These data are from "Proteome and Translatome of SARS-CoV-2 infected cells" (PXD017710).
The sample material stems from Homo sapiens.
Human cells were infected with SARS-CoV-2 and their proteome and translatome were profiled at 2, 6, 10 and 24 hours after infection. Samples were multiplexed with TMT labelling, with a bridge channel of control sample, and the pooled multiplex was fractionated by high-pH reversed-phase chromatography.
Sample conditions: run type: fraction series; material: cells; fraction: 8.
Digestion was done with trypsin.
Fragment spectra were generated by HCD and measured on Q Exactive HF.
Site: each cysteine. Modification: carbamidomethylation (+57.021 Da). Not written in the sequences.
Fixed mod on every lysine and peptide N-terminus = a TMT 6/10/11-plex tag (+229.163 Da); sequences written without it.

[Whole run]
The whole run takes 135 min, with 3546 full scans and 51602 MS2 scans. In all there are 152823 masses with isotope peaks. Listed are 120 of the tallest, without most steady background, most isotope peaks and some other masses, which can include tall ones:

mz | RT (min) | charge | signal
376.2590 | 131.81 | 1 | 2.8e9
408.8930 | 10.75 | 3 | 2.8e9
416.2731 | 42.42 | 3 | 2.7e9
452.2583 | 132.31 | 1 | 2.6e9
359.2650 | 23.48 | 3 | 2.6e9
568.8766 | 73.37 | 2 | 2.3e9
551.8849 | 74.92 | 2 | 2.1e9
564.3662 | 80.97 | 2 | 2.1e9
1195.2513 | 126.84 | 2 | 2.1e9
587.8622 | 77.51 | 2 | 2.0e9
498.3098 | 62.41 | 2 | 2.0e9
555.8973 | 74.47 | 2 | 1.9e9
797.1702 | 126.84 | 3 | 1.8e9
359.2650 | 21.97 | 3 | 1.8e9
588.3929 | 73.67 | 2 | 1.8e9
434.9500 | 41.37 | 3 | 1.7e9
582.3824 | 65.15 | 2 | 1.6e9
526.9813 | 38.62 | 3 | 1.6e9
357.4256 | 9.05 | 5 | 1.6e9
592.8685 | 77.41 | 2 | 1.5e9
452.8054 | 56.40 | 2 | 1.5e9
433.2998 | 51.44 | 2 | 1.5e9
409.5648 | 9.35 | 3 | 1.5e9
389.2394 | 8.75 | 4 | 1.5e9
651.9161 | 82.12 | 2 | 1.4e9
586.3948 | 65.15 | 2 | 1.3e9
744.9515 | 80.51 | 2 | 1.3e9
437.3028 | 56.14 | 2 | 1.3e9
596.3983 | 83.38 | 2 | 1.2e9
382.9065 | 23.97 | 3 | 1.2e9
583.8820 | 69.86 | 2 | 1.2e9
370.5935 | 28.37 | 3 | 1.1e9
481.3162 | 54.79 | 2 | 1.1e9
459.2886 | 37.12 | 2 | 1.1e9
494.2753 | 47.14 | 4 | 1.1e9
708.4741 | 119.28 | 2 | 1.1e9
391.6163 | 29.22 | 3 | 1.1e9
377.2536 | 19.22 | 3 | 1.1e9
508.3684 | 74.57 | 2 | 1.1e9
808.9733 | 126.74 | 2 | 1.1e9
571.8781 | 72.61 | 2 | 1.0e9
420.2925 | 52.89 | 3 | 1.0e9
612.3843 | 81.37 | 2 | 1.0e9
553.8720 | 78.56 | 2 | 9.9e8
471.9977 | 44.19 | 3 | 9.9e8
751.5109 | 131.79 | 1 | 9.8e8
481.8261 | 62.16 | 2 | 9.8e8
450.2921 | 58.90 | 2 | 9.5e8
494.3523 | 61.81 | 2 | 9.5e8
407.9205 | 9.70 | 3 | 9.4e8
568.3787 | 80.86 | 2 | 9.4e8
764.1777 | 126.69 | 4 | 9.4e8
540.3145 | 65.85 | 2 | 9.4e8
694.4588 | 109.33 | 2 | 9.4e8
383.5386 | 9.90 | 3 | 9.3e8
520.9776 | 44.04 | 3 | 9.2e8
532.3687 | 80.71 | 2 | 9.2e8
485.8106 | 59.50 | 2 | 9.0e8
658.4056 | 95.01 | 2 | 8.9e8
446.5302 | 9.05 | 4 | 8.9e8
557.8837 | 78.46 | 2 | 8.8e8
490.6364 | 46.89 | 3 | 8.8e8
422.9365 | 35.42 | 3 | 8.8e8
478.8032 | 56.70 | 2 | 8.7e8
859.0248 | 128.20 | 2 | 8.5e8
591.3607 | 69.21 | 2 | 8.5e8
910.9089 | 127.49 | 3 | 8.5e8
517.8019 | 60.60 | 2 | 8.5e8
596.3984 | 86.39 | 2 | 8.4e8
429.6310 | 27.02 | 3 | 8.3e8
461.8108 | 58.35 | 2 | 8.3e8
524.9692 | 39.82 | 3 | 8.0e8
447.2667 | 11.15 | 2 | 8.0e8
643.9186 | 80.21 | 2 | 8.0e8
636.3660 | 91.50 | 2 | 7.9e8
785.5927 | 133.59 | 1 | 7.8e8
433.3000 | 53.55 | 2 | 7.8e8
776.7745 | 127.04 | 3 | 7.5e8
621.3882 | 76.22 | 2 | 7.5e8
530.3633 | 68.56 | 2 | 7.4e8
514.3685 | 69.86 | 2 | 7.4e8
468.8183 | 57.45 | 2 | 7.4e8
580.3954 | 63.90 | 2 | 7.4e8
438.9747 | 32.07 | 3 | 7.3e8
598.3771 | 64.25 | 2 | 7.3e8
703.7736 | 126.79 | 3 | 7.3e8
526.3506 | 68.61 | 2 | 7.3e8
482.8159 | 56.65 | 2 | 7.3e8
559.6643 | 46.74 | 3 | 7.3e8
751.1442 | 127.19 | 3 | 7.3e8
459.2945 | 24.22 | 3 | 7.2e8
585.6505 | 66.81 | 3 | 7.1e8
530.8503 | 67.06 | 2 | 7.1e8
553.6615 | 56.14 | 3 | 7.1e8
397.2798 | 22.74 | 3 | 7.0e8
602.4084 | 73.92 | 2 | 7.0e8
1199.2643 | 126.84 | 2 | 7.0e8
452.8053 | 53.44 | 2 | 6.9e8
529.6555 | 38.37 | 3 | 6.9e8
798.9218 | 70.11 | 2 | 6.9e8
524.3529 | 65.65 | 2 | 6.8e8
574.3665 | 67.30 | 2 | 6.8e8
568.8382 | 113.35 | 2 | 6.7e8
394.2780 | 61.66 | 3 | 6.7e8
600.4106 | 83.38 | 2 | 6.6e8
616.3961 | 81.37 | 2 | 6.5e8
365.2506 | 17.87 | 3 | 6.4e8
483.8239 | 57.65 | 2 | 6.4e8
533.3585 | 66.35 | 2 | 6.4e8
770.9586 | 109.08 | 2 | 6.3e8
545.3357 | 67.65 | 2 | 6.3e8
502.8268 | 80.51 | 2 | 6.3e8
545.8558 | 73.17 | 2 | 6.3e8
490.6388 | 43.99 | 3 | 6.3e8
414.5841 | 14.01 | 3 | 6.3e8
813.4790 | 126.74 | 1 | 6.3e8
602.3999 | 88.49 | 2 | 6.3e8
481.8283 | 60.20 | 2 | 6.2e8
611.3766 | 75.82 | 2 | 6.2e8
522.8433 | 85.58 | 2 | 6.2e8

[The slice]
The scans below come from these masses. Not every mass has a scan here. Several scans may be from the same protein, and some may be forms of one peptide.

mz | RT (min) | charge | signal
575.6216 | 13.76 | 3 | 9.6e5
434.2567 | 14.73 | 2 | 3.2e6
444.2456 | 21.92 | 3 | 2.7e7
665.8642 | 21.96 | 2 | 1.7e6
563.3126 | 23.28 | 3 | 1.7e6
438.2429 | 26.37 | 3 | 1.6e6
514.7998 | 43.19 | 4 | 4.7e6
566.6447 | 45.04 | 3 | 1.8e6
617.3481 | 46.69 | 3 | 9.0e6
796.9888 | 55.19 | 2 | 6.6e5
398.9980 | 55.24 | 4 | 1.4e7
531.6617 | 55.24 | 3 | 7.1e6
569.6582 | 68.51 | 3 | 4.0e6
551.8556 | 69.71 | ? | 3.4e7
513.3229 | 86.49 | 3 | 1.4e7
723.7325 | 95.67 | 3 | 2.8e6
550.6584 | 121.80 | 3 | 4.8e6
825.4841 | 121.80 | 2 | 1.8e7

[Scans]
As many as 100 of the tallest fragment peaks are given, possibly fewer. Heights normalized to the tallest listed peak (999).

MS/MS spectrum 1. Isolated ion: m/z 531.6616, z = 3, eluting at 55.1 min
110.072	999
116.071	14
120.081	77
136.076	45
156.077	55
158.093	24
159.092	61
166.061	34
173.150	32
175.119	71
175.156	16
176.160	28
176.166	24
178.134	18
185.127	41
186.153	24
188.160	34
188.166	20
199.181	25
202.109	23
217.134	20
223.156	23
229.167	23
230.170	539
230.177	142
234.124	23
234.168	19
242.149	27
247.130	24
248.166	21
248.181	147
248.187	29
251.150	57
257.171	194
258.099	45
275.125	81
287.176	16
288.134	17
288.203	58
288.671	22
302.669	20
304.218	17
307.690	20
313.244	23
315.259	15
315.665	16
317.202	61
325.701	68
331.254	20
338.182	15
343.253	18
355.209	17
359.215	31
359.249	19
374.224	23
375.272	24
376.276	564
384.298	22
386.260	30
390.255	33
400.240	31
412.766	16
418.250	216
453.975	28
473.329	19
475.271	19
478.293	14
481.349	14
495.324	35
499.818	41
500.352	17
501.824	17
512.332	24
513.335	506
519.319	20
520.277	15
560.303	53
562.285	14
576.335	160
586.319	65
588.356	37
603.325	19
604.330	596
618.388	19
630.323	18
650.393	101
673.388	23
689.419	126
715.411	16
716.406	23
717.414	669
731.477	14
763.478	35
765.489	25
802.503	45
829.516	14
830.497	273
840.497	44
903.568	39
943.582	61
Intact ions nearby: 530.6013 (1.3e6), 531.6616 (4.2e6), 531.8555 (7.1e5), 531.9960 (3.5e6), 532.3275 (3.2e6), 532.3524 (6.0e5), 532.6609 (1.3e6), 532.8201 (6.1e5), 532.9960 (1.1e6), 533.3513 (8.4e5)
Peaks accounted for: 376.276 is y1 | 513.335 is y2 | 257.171 is y2^2 | 650.393 is y3 | 325.701 is y3^2 | 763.478 is y4 | 495.324 is y6^2 | 317.202 is b1 | 418.250 is b2 | 604.330 is b3 | 717.414 is b4 | 830.497 is b5 | 943.582 is b6 | 359.249 is y1-17 | 400.240 is b2-18 | 586.319 is b3-18 | 390.255 is a2 | 576.335 is a3 | 689.419 is a4 | 802.503 is a5 | 223.156 is internal-LH-28 | 247.130 is internal-HH-28 | 251.150 is internal-LH | 275.125 is internal-HH | 288.134 is internal-TW | 110.072 is Imm-H | 159.092 is Imm-W | 230.170 is whole tag
Top candidate: STWLILHHK, near certain, 99%
From: Cytochrome b5 (CYB5A, P00167)

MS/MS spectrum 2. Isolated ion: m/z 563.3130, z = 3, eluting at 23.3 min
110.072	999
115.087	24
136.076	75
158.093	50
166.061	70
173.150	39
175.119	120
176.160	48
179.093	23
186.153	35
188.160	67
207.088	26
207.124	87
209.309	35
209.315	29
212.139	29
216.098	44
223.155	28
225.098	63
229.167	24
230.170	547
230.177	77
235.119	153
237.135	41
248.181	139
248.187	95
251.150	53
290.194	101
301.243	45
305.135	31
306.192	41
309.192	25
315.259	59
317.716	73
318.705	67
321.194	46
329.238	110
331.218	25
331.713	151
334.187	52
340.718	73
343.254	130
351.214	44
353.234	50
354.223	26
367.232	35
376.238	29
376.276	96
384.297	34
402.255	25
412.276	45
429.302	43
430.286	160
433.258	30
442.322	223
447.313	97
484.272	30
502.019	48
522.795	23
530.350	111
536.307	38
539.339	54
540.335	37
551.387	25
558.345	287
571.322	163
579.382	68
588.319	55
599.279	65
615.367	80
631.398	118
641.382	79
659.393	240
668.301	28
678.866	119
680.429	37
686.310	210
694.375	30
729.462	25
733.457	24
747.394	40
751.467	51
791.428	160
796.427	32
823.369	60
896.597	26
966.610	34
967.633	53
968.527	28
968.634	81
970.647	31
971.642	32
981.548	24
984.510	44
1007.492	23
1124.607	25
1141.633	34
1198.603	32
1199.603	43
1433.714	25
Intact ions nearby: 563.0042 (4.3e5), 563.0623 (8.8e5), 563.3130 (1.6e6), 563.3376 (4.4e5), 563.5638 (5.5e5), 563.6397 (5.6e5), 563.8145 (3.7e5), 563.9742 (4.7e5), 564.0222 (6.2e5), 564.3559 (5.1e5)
Peaks accounted for: 175.119 is y1 | 599.279 is y5 | 686.310 is y6 | 823.369 is y7 | 1007.492 is y9 | 329.238 is b1 | 442.322 is b2 | 579.382 is b3 | 290.194 is b3^2 | 680.429 is b4 | 340.718 is b4^2 | 751.467 is b5 | 376.238 is b5^2 | 158.093 is y1-17 | 668.301 is y6-18 | 331.713 is b4-18^2 | 733.457 is b5-18 | 367.232 is b5-18^2 | 301.243 is a1 | 551.387 is a3 | 110.072 is Imm-H | 136.076 is Imm-Y | 230.170 is whole tag
Top candidate: VLHTALHSSSSYR as its M+1 isotope, near certain, 99%
From: Ubiquitin-like protein 7 (UBL7, Q96S82)

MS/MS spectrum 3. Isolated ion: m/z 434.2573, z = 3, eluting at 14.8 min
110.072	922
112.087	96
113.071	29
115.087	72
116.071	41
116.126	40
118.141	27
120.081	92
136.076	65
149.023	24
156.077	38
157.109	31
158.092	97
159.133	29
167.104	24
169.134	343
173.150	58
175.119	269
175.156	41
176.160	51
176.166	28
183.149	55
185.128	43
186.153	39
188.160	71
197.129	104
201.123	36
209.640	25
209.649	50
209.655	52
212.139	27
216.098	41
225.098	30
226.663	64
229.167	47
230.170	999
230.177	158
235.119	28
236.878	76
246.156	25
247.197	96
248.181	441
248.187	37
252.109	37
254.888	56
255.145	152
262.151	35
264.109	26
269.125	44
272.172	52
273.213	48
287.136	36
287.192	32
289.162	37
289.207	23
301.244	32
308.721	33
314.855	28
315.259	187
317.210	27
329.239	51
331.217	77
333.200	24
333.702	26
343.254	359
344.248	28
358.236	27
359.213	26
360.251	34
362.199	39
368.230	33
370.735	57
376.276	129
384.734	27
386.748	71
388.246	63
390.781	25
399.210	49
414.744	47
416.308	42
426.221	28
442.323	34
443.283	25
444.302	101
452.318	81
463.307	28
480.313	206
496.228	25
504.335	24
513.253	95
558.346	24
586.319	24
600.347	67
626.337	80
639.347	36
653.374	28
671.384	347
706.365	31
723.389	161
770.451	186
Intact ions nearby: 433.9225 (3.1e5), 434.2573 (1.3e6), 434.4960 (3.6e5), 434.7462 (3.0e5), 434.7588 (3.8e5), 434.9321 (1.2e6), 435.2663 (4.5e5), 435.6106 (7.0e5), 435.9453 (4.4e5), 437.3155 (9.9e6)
Peaks accounted for: 175.119 is y1 | 262.151 is y2 | 399.210 is y3 | 513.253 is y4 | 626.337 is y5 | 723.389 is y6 | 362.199 is y6^2 | 343.254 is b1 | 480.313 is b2 | 157.109 is y1-18 | 158.092 is y1-17 | 496.228 is y4-17 | 706.365 is y6-17 | 315.259 is a1 | 452.318 is a2 | 110.072 is Imm-H | 112.087 is Imm-R-17 | 230.170 is whole tag
Top candidate: LHPPLNHSR as its M+1 isotope, near certain, 99%
From: Insulin receptor substrate 1 (IRS1, P35568)

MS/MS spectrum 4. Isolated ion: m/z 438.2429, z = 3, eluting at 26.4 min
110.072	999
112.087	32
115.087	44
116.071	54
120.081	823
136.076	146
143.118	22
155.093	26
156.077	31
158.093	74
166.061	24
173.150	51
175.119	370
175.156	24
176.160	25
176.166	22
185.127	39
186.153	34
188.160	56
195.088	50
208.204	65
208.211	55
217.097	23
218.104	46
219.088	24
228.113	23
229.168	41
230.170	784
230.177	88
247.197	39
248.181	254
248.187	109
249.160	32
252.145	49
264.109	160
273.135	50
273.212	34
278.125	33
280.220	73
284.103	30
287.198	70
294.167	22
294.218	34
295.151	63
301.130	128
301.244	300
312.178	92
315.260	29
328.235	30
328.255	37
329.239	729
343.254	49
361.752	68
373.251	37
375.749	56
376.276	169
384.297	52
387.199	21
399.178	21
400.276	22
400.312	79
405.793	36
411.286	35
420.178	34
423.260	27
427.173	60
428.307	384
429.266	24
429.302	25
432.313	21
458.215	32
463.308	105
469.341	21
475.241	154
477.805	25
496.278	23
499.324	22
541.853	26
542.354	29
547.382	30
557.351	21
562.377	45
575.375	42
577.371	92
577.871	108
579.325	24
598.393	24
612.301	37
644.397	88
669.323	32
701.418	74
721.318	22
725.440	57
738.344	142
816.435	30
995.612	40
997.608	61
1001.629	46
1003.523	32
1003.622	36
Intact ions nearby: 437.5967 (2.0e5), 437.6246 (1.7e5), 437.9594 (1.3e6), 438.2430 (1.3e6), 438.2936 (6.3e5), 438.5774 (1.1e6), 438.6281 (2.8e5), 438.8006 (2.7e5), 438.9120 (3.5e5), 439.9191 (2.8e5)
Peaks accounted for: 175.119 is y1 | 312.178 is y2 | 475.241 is y3 | 612.301 is y4 | 669.323 is y5 | 738.344 is y6 | 329.239 is b1 | 428.307 is b2 | 575.375 is b3 | 644.397 is b4 | 701.418 is b5 | 158.093 is y1-17 | 294.167 is y2-18 | 295.151 is y2-17 | 458.215 is y3-17 | 721.318 is y6-17 | 301.244 is a1 | 400.312 is a2 | 547.382 is a3 | 195.088 is internal-GH | 217.097 is internal-FS[Dehydrated] | 264.109 is internal-S[Dehydrated]GH | 273.135 is internal-HY-28 | 301.130 is internal-HY | 427.173 is internal-S[Dehydrated]GHY | 110.072 is Imm-H | 112.087 is Imm-R-17 | 120.081 is Imm-F | 136.076 is Imm-Y | 230.170 is whole tag
Top candidate: VVFS[Dehydrated]GHYHR, very likely, 90%
From: Serine/threonine-protein phosphatase CPPED1 (CPPED1, Q9BRF8)

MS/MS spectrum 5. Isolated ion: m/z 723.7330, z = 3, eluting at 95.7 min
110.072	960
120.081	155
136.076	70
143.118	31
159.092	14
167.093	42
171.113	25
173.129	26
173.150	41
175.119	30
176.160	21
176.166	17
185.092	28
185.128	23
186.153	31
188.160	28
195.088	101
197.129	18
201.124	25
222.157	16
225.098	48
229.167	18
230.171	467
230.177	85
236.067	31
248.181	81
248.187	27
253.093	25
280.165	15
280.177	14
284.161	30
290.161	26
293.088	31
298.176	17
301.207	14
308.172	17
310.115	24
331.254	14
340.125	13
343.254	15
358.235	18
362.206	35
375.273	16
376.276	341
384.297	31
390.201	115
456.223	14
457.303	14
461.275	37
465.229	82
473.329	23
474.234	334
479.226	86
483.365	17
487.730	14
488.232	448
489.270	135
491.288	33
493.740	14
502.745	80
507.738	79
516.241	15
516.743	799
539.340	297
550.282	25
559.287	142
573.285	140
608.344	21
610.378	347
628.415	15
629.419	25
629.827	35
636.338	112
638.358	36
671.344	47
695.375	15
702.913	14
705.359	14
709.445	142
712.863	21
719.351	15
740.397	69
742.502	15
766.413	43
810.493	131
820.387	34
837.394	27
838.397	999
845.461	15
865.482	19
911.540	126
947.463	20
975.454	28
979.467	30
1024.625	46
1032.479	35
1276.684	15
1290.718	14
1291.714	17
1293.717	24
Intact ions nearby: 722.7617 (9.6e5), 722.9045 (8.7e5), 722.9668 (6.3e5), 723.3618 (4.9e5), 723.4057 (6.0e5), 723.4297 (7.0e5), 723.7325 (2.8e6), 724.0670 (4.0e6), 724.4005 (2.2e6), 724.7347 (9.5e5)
Peaks accounted for: 376.276 is y1 | 539.340 is y2 | 610.378 is y3 | 709.445 is y4 | 810.493 is y5 | 911.540 is y6 | 1024.625 is y7 | 390.201 is b1 | 489.270 is b2 | 636.338 is b3 | 838.397 is b5 | 975.454 is b6 | 488.232 is b6^2 | 1032.479 is b7 | 516.743 is b7^2 | 573.285 is b8^2 | 629.827 is b9^2 | 705.359 is b4-18 | 820.387 is b5-18 | 479.226 is b6-18^2 | 507.738 is b7-18^2 | 671.344 is b10-18^2 | 362.206 is a1 | 461.275 is a2 | 608.344 is a3 | 947.463 is a6 | 143.118 is internal-GL-28 | 167.093 is internal-HG-28 | 171.113 is internal-GL | 173.129 is internal-TV-28 | 195.088 is internal-HG | 201.124 is internal-TV | 225.098 is internal-DH-28 | 253.093 is internal-DH | 308.172 is internal-HGL | 310.115 is internal-DHG | 340.125 is internal-SDH | 110.072 is Imm-H | 120.081 is Imm-F | 136.076 is Imm-Y | 230.171 is whole tag
Top candidate: CVFSDHGLLTTVAYK, near certain, 99%
From: Glycerol kinase (GK, P32189) (or a close relative)

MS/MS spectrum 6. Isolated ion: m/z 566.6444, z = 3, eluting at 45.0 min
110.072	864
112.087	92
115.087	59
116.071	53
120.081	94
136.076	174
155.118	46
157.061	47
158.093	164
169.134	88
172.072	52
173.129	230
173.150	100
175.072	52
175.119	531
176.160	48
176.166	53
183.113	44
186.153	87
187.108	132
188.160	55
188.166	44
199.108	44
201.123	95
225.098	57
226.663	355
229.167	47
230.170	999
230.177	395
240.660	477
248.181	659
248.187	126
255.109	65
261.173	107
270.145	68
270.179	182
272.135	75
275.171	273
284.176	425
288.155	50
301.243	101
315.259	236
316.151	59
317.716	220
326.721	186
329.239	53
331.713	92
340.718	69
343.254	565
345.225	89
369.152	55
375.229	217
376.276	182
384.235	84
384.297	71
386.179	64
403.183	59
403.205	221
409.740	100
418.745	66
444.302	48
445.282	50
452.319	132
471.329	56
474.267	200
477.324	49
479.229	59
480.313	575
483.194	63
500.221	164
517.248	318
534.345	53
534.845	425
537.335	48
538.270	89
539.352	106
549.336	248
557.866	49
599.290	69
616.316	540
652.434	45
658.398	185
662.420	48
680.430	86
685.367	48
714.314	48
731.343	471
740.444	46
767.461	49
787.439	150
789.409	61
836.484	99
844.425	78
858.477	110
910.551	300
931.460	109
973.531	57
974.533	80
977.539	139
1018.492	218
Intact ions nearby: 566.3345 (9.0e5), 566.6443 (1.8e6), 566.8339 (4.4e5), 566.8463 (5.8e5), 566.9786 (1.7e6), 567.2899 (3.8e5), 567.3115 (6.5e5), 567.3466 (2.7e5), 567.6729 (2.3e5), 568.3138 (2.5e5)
Peaks accounted for: 175.119 is y1 | 403.205 is y4 | 517.248 is y5 | 616.316 is y6 | 731.343 is y7 | 844.425 is y8 | 931.460 is y9 | 1018.492 is y10 | 343.254 is b1 | 480.313 is b2 | 240.660 is b2^2 | 284.176 is b3^2 | 680.430 is b4 | 340.718 is b4^2 | 767.461 is b5 | 384.235 is b5^2 | 158.093 is y1-17 | 272.135 is y2-17 | 386.179 is y4-17 | 500.221 is y5-17 | 599.290 is y6-17 | 714.314 is y7-17 | 549.336 is b3-18 | 275.171 is b3-18^2 | 662.420 is b4-18 | 331.713 is b4-18^2 | 375.229 is b5-18^2 | 836.484 is b6-18 | 418.745 is b6-18^2 | 315.259 is a1 | 452.319 is a2 | 539.352 is a3 | 652.434 is a4 | 157.061 is internal-SS-18 | 172.072 is internal-NG | 173.129 is internal-SI-28 | 175.072 is internal-SS | 183.113 is internal-SI-18 | 201.123 is internal-SI | 225.098 is internal-HS | 270.145 is internal-SIS-18 | 288.155 is internal-SIS | 316.151 is internal-SID | 403.183 is internal-SSID | 110.072 is Imm-H | 112.087 is Imm-R-17 | 230.170 is whole tag
Top candidate: LHSISSIDVNGGNR, near certain, 99%
From: Low-density lipoprotein receptor (LDLR, P01130)

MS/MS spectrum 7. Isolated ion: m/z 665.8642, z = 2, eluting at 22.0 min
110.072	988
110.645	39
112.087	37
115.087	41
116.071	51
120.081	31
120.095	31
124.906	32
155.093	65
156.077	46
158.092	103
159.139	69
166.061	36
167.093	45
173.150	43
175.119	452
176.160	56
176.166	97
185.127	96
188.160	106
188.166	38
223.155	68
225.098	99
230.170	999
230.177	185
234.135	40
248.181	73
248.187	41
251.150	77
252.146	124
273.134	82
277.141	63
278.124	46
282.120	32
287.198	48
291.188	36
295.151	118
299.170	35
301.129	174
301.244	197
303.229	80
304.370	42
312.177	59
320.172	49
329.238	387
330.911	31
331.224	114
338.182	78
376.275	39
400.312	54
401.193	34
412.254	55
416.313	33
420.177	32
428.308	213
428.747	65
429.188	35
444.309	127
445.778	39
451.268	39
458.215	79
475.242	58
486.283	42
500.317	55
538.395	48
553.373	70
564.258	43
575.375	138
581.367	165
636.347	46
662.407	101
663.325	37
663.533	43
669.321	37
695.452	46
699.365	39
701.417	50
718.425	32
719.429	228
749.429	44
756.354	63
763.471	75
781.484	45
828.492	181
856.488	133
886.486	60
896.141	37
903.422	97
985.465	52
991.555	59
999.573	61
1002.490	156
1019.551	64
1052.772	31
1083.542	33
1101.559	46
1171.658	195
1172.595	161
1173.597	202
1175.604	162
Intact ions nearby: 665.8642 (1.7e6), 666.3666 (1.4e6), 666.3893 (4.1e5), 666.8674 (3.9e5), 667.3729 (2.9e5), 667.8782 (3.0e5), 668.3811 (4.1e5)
Relative to scan 4, the neutral mass is about 18.01 Da heavier. The peaks in common include scan 4's b1, b2, b3, y1, y2, y3 and y5. Moved by the same mass: that scan's b4 to 662.407, b5 to 719.429, y6 to 756.354.
Peaks accounted for: 175.119 is y1 | 312.177 is y2 | 475.242 is y3 | 669.321 is y5 | 756.354 is y6 | 903.422 is y7 | 1002.490 is y8 | 329.238 is b1 | 428.308 is b2 | 575.375 is b3 | 662.407 is b4 | 719.429 is b5 | 856.488 is b6 | 428.747 is b6^2 | 1019.551 is b7 | 158.092 is y1-17 | 295.151 is y2-17 | 458.215 is y3-17 | 985.465 is y8-17 | 701.417 is b5-18 | 301.244 is a1 | 400.312 is a2 | 828.492 is a6 | 991.555 is a7 | 282.120 is internal-SGH | 429.188 is internal-FSGH | 110.072 is Imm-H | 112.087 is Imm-R-17 | 120.081 is Imm-F | 230.170 is whole tag
Top candidate: VVFSGHYHR, near certain, 99%
From: Serine/threonine-protein phosphatase CPPED1 (CPPED1, Q9BRF8)

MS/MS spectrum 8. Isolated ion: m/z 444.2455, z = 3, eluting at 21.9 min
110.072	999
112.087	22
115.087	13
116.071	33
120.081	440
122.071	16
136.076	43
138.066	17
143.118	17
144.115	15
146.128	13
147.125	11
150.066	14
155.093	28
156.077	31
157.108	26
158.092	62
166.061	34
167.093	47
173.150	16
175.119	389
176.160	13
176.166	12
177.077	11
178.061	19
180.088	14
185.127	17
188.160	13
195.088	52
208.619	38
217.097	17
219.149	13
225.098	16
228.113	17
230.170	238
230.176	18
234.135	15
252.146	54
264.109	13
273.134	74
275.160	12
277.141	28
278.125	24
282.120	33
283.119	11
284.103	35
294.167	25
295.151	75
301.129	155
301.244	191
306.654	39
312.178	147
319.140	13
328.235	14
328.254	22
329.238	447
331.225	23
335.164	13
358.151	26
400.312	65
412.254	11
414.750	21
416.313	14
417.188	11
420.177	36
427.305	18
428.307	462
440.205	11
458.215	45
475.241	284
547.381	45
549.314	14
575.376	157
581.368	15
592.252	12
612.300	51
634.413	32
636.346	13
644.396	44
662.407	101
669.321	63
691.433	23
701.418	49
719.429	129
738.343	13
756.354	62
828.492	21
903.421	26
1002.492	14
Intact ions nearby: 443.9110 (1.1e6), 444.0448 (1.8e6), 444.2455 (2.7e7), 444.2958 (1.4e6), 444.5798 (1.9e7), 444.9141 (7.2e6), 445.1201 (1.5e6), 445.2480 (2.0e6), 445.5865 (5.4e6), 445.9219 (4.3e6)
The same neutral mass as scan 7, in a different charge state and at about the same time. Shared peaks include scan 7's b5, y1, y2, y3, y5, y6, y7 and y8.
Peaks accounted for: 175.119 is y1 | 312.178 is y2 | 475.241 is y3 | 612.300 is y4 | 306.654 is y4^2 | 669.321 is y5 | 335.164 is y5^2 | 756.354 is y6 | 903.421 is y7 | 1002.492 is y8 | 329.238 is b1 | 428.307 is b2 | 575.376 is b3 | 662.407 is b4 | 719.429 is b5 | 157.108 is y1-18 | 158.092 is y1-17 | 294.167 is y2-18 | 295.151 is y2-17 | 458.215 is y3-17 | 738.343 is y6-18 | 644.396 is b4-18 | 701.418 is b5-18 | 301.244 is a1 | 400.312 is a2 | 547.381 is a3 | 634.413 is a4 | 691.433 is a5 | 167.093 is internal-GH-28 | 195.088 is internal-GH | 264.109 is internal-SGH-18 | 273.134 is internal-HY-28 | 282.120 is internal-SGH | 301.129 is internal-HY | 358.151 is internal-GHY | 110.072 is Imm-H | 112.087 is Imm-R-17 | 120.081 is Imm-F | 136.076 is Imm-Y | 230.170 is whole tag
Top candidate: VVFSGHYHR, near certain, 99%
From: Serine/threonine-protein phosphatase CPPED1 (CPPED1, Q9BRF8)

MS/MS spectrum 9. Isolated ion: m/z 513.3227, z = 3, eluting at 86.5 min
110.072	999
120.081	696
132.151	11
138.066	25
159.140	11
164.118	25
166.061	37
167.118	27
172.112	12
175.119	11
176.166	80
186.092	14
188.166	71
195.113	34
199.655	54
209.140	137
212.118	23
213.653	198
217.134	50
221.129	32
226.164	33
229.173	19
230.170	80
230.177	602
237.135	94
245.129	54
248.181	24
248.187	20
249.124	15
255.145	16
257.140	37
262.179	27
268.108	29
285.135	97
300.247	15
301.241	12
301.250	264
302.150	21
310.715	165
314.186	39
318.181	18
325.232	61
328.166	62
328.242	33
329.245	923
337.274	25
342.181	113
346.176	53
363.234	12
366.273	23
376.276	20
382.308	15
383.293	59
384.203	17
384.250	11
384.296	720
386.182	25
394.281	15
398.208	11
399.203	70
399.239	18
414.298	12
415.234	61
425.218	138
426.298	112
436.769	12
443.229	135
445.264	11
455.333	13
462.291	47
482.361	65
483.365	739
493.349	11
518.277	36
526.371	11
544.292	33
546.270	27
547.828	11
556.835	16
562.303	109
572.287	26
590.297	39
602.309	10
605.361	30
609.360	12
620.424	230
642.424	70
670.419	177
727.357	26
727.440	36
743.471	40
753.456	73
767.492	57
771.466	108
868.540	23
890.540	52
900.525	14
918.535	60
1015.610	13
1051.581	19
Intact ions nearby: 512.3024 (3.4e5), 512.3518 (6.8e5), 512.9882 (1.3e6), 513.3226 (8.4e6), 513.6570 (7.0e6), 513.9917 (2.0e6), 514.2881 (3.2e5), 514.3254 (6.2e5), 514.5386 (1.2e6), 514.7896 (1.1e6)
Peaks accounted for: 376.276 is y1 | 1015.610 is y7 | 556.835 is y8^2 | 605.361 is y9^2 | 426.298 is b2 | 301.241 is a1 | 120.081 is Imm-F | 230.170 is whole tag
Top candidate: VPPPLPQFGK, very likely, 85%
From: Creatine kinase S-type, mitochondrial (CKMT2, P17540)

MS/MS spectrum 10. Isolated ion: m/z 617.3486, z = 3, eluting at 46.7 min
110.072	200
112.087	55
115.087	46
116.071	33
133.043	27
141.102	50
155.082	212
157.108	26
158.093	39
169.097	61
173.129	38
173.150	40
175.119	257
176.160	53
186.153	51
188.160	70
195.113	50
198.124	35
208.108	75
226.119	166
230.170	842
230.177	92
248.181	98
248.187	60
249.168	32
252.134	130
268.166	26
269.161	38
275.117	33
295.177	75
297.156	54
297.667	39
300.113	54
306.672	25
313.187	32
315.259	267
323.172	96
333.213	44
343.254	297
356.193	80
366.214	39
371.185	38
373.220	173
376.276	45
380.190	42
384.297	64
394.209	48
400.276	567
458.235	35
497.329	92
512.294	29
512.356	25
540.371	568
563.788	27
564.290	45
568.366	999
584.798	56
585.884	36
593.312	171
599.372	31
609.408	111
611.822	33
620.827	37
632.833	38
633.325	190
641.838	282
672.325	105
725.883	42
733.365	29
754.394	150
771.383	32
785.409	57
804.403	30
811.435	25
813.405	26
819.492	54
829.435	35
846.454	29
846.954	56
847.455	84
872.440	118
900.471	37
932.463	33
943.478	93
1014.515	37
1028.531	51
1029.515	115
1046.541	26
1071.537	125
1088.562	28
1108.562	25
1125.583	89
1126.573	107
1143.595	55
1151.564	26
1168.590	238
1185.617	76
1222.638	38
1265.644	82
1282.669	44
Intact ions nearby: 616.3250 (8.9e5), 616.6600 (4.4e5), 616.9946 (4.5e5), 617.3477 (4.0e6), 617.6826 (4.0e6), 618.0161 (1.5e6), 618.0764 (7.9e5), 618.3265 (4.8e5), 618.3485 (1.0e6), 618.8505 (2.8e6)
Peaks accounted for: 175.119 is y1 | 373.220 is y3 | 1088.562 is y10 | 1185.617 is y11 | 593.312 is y11^2 | 1282.669 is y12 | 641.838 is y12^2 | 725.883 is y14^2 | 754.394 is y15^2 | 343.254 is b1 | 400.276 is b2 | 497.329 is b3 | 568.366 is b4 | 819.492 is b7 | 157.108 is y1-18 | 158.093 is y1-17 | 356.193 is y3-17 | 512.294 is y4-17 | 672.325 is y5-17 | 785.409 is y6-17 | 872.440 is y7-17 | 943.478 is y8-17 | 1014.515 is y9-17 | 1071.537 is y10-17 | 1168.590 is y11-17 | 584.798 is y11-17^2 | 1265.644 is y12-17 | 632.833 is y12-18^2 | 633.325 is y12-17^2 | 315.259 is a1 | 540.371 is a4 | 141.102 is internal-PA-28 | 155.082 is internal-GP | 169.097 is internal-PA | 195.113 is internal-PP | 226.119 is internal-GPA | 252.134 is internal-PPG | 297.156 is internal-PGAA | 323.172 is internal-GPAP | 394.209 is internal-PPGAA | 112.087 is Imm-R-17 | 133.043 is Imm-C(cam) | 230.170 is whole tag
Top candidate: LGPAPPGAASICRPTR, near certain, 99%
From: Insulin receptor substrate 1 (IRS1, P35568)

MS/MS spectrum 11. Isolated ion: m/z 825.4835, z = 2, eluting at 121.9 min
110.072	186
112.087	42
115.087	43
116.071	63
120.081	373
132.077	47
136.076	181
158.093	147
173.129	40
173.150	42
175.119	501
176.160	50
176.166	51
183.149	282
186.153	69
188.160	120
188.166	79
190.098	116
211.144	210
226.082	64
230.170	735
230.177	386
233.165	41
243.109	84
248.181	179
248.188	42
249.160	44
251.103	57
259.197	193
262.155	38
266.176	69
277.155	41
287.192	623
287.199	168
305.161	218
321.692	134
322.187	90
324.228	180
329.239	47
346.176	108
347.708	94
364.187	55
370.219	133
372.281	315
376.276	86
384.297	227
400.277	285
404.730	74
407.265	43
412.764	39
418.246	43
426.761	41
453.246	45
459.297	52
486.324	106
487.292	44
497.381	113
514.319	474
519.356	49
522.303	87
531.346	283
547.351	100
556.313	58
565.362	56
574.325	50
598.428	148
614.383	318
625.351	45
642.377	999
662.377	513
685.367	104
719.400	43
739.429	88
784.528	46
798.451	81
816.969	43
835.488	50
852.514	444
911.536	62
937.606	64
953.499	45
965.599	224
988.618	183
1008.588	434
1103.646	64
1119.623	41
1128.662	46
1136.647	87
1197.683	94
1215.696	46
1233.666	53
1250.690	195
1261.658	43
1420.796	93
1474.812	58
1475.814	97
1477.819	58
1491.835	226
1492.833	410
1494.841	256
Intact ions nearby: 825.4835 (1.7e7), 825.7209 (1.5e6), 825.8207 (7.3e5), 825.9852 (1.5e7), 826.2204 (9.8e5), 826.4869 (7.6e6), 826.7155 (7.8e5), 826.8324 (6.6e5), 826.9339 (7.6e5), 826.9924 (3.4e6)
Peaks accounted for: 175.119 is y1 | 322.187 is y2 | 522.303 is y4 | 685.367 is y5 | 798.451 is y6 | 911.536 is y7 | 1008.588 is y8 | 1136.647 is y9 | 1250.690 is y10 | 287.192 is b1 | 400.277 is b2 | 514.319 is b3 | 642.377 is b4 | 739.429 is b5 | 852.514 is b6 | 965.599 is b7 | 1128.662 is b8 | 1215.696 is b9 | 158.093 is y1-17 | 305.161 is y2-17 | 418.246 is y3-17 | 1119.623 is y9-17 | 1233.666 is y10-17 | 625.351 is b4-17 | 835.488 is b6-17 | 1197.683 is b9-18 | 259.197 is a1 | 372.281 is a2 | 486.324 is a3 | 614.383 is a4 | 937.606 is a7 | 816.969 is parent-17^2 | 183.149 is internal-PI-28 | 211.144 is internal-PI | 243.109 is internal-NQ | 249.160 is internal-IY-28 | 251.103 is internal-YS | 277.155 is internal-IY | 324.228 is internal-PII | 346.176 is internal-IYS-18 | 364.187 is internal-IYS | 453.246 is internal-INQP | 487.292 is internal-PIIY | 574.325 is internal-PIIYS | 112.087 is Imm-R-17 | 120.081 is Imm-F | 136.076 is Imm-Y | 230.170 is whole tag
Top candidate: GINQPIIYSIFR, near certain, 99%
From: Cadherin-related family member 5 (CDHR5, Q9HBB8)

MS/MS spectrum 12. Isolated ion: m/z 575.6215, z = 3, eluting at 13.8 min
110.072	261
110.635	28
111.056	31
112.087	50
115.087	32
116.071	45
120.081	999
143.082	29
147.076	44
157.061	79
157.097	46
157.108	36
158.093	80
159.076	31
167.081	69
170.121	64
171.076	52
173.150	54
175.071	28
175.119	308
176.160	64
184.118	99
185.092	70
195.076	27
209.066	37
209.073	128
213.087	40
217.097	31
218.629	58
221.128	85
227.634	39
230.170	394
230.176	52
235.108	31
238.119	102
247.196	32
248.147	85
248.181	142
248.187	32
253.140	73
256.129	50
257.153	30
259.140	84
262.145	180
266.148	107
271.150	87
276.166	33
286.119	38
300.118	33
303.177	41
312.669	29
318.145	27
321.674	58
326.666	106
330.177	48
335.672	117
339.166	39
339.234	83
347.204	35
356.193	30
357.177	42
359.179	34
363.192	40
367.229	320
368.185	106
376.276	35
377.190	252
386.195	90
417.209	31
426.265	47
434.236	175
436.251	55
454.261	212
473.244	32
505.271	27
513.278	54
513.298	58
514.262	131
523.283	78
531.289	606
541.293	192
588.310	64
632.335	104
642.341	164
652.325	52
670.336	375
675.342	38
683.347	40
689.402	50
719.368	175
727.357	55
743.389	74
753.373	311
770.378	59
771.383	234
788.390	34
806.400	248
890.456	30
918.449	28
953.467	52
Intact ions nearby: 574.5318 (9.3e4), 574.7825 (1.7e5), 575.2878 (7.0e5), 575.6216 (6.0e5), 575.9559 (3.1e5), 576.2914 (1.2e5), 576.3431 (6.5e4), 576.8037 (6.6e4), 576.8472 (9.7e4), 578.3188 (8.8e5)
Peaks accounted for: 175.119 is y1 | 276.166 is y2 | 347.204 is y3 | 434.236 is y4 | 531.289 is y5 | 266.148 is y5^2 | 632.335 is y6 | 719.368 is y7 | 806.400 is y8 | 953.467 is y9 | 367.229 is b1 | 184.118 is b1^2 | 454.261 is b2 | 227.634 is b2^2 | 541.293 is b3 | 271.150 is b3^2 | 670.336 is b4 | 335.672 is b4^2 | 771.383 is b5 | 386.195 is b5^2 | 918.449 is b6 | 157.108 is y1-18 | 158.093 is y1-17 | 259.140 is y2-17 | 330.177 is y3-17 | 417.209 is y4-17 | 513.278 is y5-18 | 514.262 is y5-17 | 788.390 is y8-18 | 436.251 is b2-18 | 218.629 is b2-18^2 | 523.283 is b3-18 | 262.145 is b3-18^2 | 652.325 is b4-18 | 326.666 is b4-18^2 | 753.373 is b5-18 | 377.190 is b5-18^2 | 339.234 is a1 | 426.265 is a2 | 513.298 is a3 | 642.341 is a4 | 743.389 is a5 | 890.456 is a6 | 147.076 is internal-SS-28 | 157.061 is internal-SS-18 | 157.097 is internal-PS-28 | 159.076 is internal-SA | 167.081 is internal-PS-18 | 175.071 is internal-SS | 185.092 is internal-PS | 217.097 is internal-FS-18 | 235.108 is internal-FS | 238.119 is internal-PSA-18 | 256.129 is internal-PSA | 357.177 is internal-TPSA | 110.072 is Imm-H | 112.087 is Imm-R-17 | 120.081 is Imm-F | 230.170 is whole tag
Top candidate: HSSETFSSTPSATR as its M+1 isotope, near certain, 99%
From: Insulin receptor substrate 1 (IRS1, P35568)

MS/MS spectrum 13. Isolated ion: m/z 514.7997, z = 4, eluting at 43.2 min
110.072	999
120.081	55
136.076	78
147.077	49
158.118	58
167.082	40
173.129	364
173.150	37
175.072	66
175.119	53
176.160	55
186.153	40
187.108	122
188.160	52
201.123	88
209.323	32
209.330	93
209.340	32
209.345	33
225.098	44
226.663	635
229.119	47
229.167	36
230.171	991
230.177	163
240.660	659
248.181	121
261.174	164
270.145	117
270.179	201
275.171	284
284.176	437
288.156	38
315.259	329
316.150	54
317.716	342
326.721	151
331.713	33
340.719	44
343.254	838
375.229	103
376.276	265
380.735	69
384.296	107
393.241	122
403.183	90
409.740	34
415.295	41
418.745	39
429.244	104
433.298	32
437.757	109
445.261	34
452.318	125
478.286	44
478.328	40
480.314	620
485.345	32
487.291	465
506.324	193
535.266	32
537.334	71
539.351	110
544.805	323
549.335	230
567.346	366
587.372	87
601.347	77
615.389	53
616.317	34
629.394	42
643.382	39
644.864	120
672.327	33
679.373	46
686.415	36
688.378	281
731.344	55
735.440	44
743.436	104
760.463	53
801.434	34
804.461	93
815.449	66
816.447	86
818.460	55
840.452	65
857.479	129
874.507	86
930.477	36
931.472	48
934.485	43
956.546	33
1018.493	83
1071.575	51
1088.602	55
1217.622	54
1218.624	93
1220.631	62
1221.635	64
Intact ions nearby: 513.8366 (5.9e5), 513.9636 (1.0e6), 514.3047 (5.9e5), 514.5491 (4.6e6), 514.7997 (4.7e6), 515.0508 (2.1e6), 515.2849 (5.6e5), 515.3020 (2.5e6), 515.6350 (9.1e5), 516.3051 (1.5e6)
Peaks accounted for: 376.276 is y1 | 760.463 is y5 | 380.735 is y5^2 | 874.507 is y6 | 437.757 is y6^2 | 487.291 is y7^2 | 1088.602 is y8 | 544.805 is y8^2 | 601.347 is y9^2 | 644.864 is y10^2 | 688.378 is y11^2 | 343.254 is b1 | 480.314 is b2 | 240.660 is b2^2 | 567.346 is b3 | 284.176 is b3^2 | 340.719 is b4^2 | 840.452 is b14^2 | 629.394 is y3-17 | 686.415 is y4-17 | 743.436 is y5-17 | 857.479 is y6-17 | 429.244 is y6-17^2 | 956.546 is y7-17 | 1071.575 is y8-17 | 679.373 is y11-18^2 | 549.335 is b3-18 | 275.171 is b3-18^2 | 331.713 is b4-18^2 | 375.229 is b5-18^2 | 418.745 is b6-18^2 | 315.259 is a1 | 452.318 is a2 | 539.351 is a3 | 147.077 is internal-SS-28 | 173.129 is internal-SI-28 | 175.072 is internal-SS | 201.123 is internal-SI | 225.098 is internal-HS | 229.119 is internal-ID | 270.145 is internal-SIS-18 | 288.156 is internal-SIS | 316.150 is internal-SID | 403.183 is internal-SSID | 110.072 is Imm-H | 230.171 is whole tag
Top candidate: LHSISSIDVNGGNRK as its M+1 isotope, near certain, 99%
From: Low-density lipoprotein receptor (LDLR, P01130)

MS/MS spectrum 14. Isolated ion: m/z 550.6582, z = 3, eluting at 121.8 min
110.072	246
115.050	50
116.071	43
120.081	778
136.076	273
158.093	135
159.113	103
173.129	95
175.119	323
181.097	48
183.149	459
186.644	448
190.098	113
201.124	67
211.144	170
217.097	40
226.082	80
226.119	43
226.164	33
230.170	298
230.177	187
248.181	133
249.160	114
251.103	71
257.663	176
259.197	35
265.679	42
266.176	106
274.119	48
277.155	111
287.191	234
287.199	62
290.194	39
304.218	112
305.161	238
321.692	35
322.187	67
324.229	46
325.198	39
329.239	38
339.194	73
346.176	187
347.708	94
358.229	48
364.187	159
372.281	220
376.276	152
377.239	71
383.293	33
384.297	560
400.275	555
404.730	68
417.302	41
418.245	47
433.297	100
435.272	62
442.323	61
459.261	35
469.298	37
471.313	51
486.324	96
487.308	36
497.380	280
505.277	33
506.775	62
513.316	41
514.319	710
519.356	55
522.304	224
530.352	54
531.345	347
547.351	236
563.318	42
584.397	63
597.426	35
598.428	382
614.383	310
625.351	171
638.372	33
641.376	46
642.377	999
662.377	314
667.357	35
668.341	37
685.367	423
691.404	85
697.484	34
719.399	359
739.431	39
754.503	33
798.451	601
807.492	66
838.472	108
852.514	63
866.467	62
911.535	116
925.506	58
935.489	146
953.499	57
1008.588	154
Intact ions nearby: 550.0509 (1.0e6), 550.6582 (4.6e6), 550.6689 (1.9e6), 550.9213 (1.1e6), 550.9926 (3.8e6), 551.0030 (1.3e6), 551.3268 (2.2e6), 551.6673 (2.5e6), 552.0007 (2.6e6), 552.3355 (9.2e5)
Same neutral mass as scan 11, in a different charge state and at about the same time. Recurring here: scan 11's b6, y1, y2, y4, y5, y6, y7 and y8.
Peaks accounted for: 175.119 is y1 | 322.187 is y2 | 435.272 is y3 | 522.304 is y4 | 685.367 is y5 | 798.451 is y6 | 911.535 is y7 | 1008.588 is y8 | 287.191 is b1 | 400.275 is b2 | 514.319 is b3 | 642.377 is b4 | 739.431 is b5 | 852.514 is b6 | 158.093 is y1-17 | 305.161 is y2-17 | 418.245 is y3-17 | 505.277 is y4-17 | 667.357 is y5-18 | 668.341 is y5-17 | 625.351 is b4-17 | 259.197 is a1 | 372.281 is a2 | 486.324 is a3 | 614.383 is a4 | 173.129 is internal-SI-28 | 183.149 is internal-PI-28 | 201.124 is internal-SI | 211.144 is internal-PI | 226.119 is internal-QP | 249.160 is internal-IY-28 | 251.103 is internal-YS | 277.155 is internal-IY | 324.229 is internal-PII | 346.176 is internal-IYS-18 | 364.187 is internal-IYS | 120.081 is Imm-F | 136.076 is Imm-Y | 230.170 is whole tag
Top candidate: GINQPIIYSIFR, near certain, 99%
From: Cadherin-related family member 5 (CDHR5, Q9HBB8)

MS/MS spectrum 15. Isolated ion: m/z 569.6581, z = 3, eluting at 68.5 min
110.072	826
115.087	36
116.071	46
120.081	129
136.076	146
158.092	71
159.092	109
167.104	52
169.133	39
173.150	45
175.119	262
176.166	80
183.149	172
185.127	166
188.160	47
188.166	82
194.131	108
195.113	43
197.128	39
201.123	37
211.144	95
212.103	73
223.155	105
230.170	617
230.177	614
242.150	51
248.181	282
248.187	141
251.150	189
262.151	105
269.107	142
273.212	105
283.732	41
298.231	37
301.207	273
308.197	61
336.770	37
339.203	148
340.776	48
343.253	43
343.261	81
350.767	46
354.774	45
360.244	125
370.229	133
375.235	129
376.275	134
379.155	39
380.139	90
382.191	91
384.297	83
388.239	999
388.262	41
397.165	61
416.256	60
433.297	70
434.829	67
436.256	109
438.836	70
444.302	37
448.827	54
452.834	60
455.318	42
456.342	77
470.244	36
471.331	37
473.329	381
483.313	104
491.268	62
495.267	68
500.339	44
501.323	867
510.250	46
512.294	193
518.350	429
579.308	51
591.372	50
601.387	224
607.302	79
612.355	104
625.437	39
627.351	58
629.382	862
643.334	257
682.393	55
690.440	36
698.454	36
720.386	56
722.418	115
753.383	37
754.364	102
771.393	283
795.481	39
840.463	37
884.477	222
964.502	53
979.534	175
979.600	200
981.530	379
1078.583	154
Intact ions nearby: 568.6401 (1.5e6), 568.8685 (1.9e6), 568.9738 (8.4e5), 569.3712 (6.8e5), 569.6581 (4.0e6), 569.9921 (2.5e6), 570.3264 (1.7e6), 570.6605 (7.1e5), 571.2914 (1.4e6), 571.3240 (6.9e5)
Peaks accounted for: 175.119 is y1 | 262.151 is y2 | 375.235 is y3 | 512.294 is y4 | 643.334 is y5 | 771.393 is y6 | 884.477 is y7 | 981.530 is y8 | 491.268 is y8^2 | 1078.583 is y9 | 301.207 is b1 | 388.239 is b2 | 501.323 is b3 | 629.382 is b4 | 158.092 is y1-17 | 495.267 is y4-17 | 753.383 is y6-18 | 754.364 is y6-17 | 964.502 is y8-17 | 370.229 is b2-18 | 483.313 is b3-18 | 612.355 is b4-17 | 273.212 is a1 | 360.244 is a2 | 473.329 is a3 | 601.387 is a4 | 183.149 is internal-PL-28 | 195.113 is internal-PP | 201.123 is internal-SL | 211.144 is internal-PL | 223.155 is internal-HL-28 | 242.150 is internal-LQ | 251.150 is internal-HL | 269.107 is internal-MH | 308.197 is internal-PPL | 339.203 is internal-LQP | 382.191 is internal-MHL | 397.165 is internal-QMH | 436.256 is internal-LQPP | 470.244 is internal-PLQM | 510.250 is internal-LQMH | 607.302 is internal-PLQMH | 720.386 is internal-PLQMHL | 110.072 is Imm-H | 230.170 is whole tag
Top candidate: ASLQPPLQMHLSR, near certain, 99%
From: Tudor domain-containing protein 7 (TDRD7, Q8NHU6)

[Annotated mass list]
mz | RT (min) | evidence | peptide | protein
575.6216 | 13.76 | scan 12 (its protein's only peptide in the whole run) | HSSETFSSTPSATR as its M+1 isotope | IRS1 (rests on one peptide)
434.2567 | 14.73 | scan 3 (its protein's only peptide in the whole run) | LHPPLNHSR as its M+1 isotope | IRS1 (rests on one peptide)
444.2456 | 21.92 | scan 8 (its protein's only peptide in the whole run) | VVFSGHYHR | CPPED1 (rests on one peptide)
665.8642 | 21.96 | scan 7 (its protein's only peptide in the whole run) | VVFSGHYHR | CPPED1 (rests on one peptide)
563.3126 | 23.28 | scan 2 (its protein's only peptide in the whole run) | VLHTALHSSSSYR as its M+1 isotope | UBL7 (rests on one peptide)
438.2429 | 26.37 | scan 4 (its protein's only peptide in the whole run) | VVFS[Dehydrated]GHYHR | CPPED1 (rests on one peptide)
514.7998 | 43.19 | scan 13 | LHSISSIDVNGGNRK as its M+1 isotope | LDLR
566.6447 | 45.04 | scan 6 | LHSISSIDVNGGNR | LDLR
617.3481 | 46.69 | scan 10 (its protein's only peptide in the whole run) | LGPAPPGAASICRPTR | IRS1 (rests on one peptide)
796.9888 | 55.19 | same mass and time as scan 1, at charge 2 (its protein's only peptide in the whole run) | STWLILHHK | CYB5A (rests on one peptide)
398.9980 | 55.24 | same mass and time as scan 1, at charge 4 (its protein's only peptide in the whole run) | STWLILHHK | CYB5A (rests on one peptide)
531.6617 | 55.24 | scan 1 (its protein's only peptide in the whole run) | STWLILHHK | CYB5A (rests on one peptide)
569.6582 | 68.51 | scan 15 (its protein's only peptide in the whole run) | ASLQPPLQMHLSR | TDRD7 (rests on one peptide)
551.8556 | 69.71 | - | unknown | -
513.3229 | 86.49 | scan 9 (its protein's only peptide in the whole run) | VPPPLPQFGK | CKMT2 (rests on one peptide)
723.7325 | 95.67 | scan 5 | CVFSDHGLLTTVAYK | GK (or a close relative)
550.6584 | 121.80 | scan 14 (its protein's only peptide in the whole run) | GINQPIIYSIFR | CDHR5 (rests on one peptide)
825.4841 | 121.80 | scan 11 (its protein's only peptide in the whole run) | GINQPIIYSIFR | CDHR5 (rests on one peptide)

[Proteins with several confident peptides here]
- Scans 3, 10 and 12: 3 peptides of Insulin receptor substrate 1 (IRS1, P35568). These scans cover residues 365-373, 965-980 and 1099-1112 of its 1242 residues.
- Scans 6 and 13: 2 peptides of Low-density lipoprotein receptor (LDLR, P01130). These scans cover residues 582-596 of its 860 residues.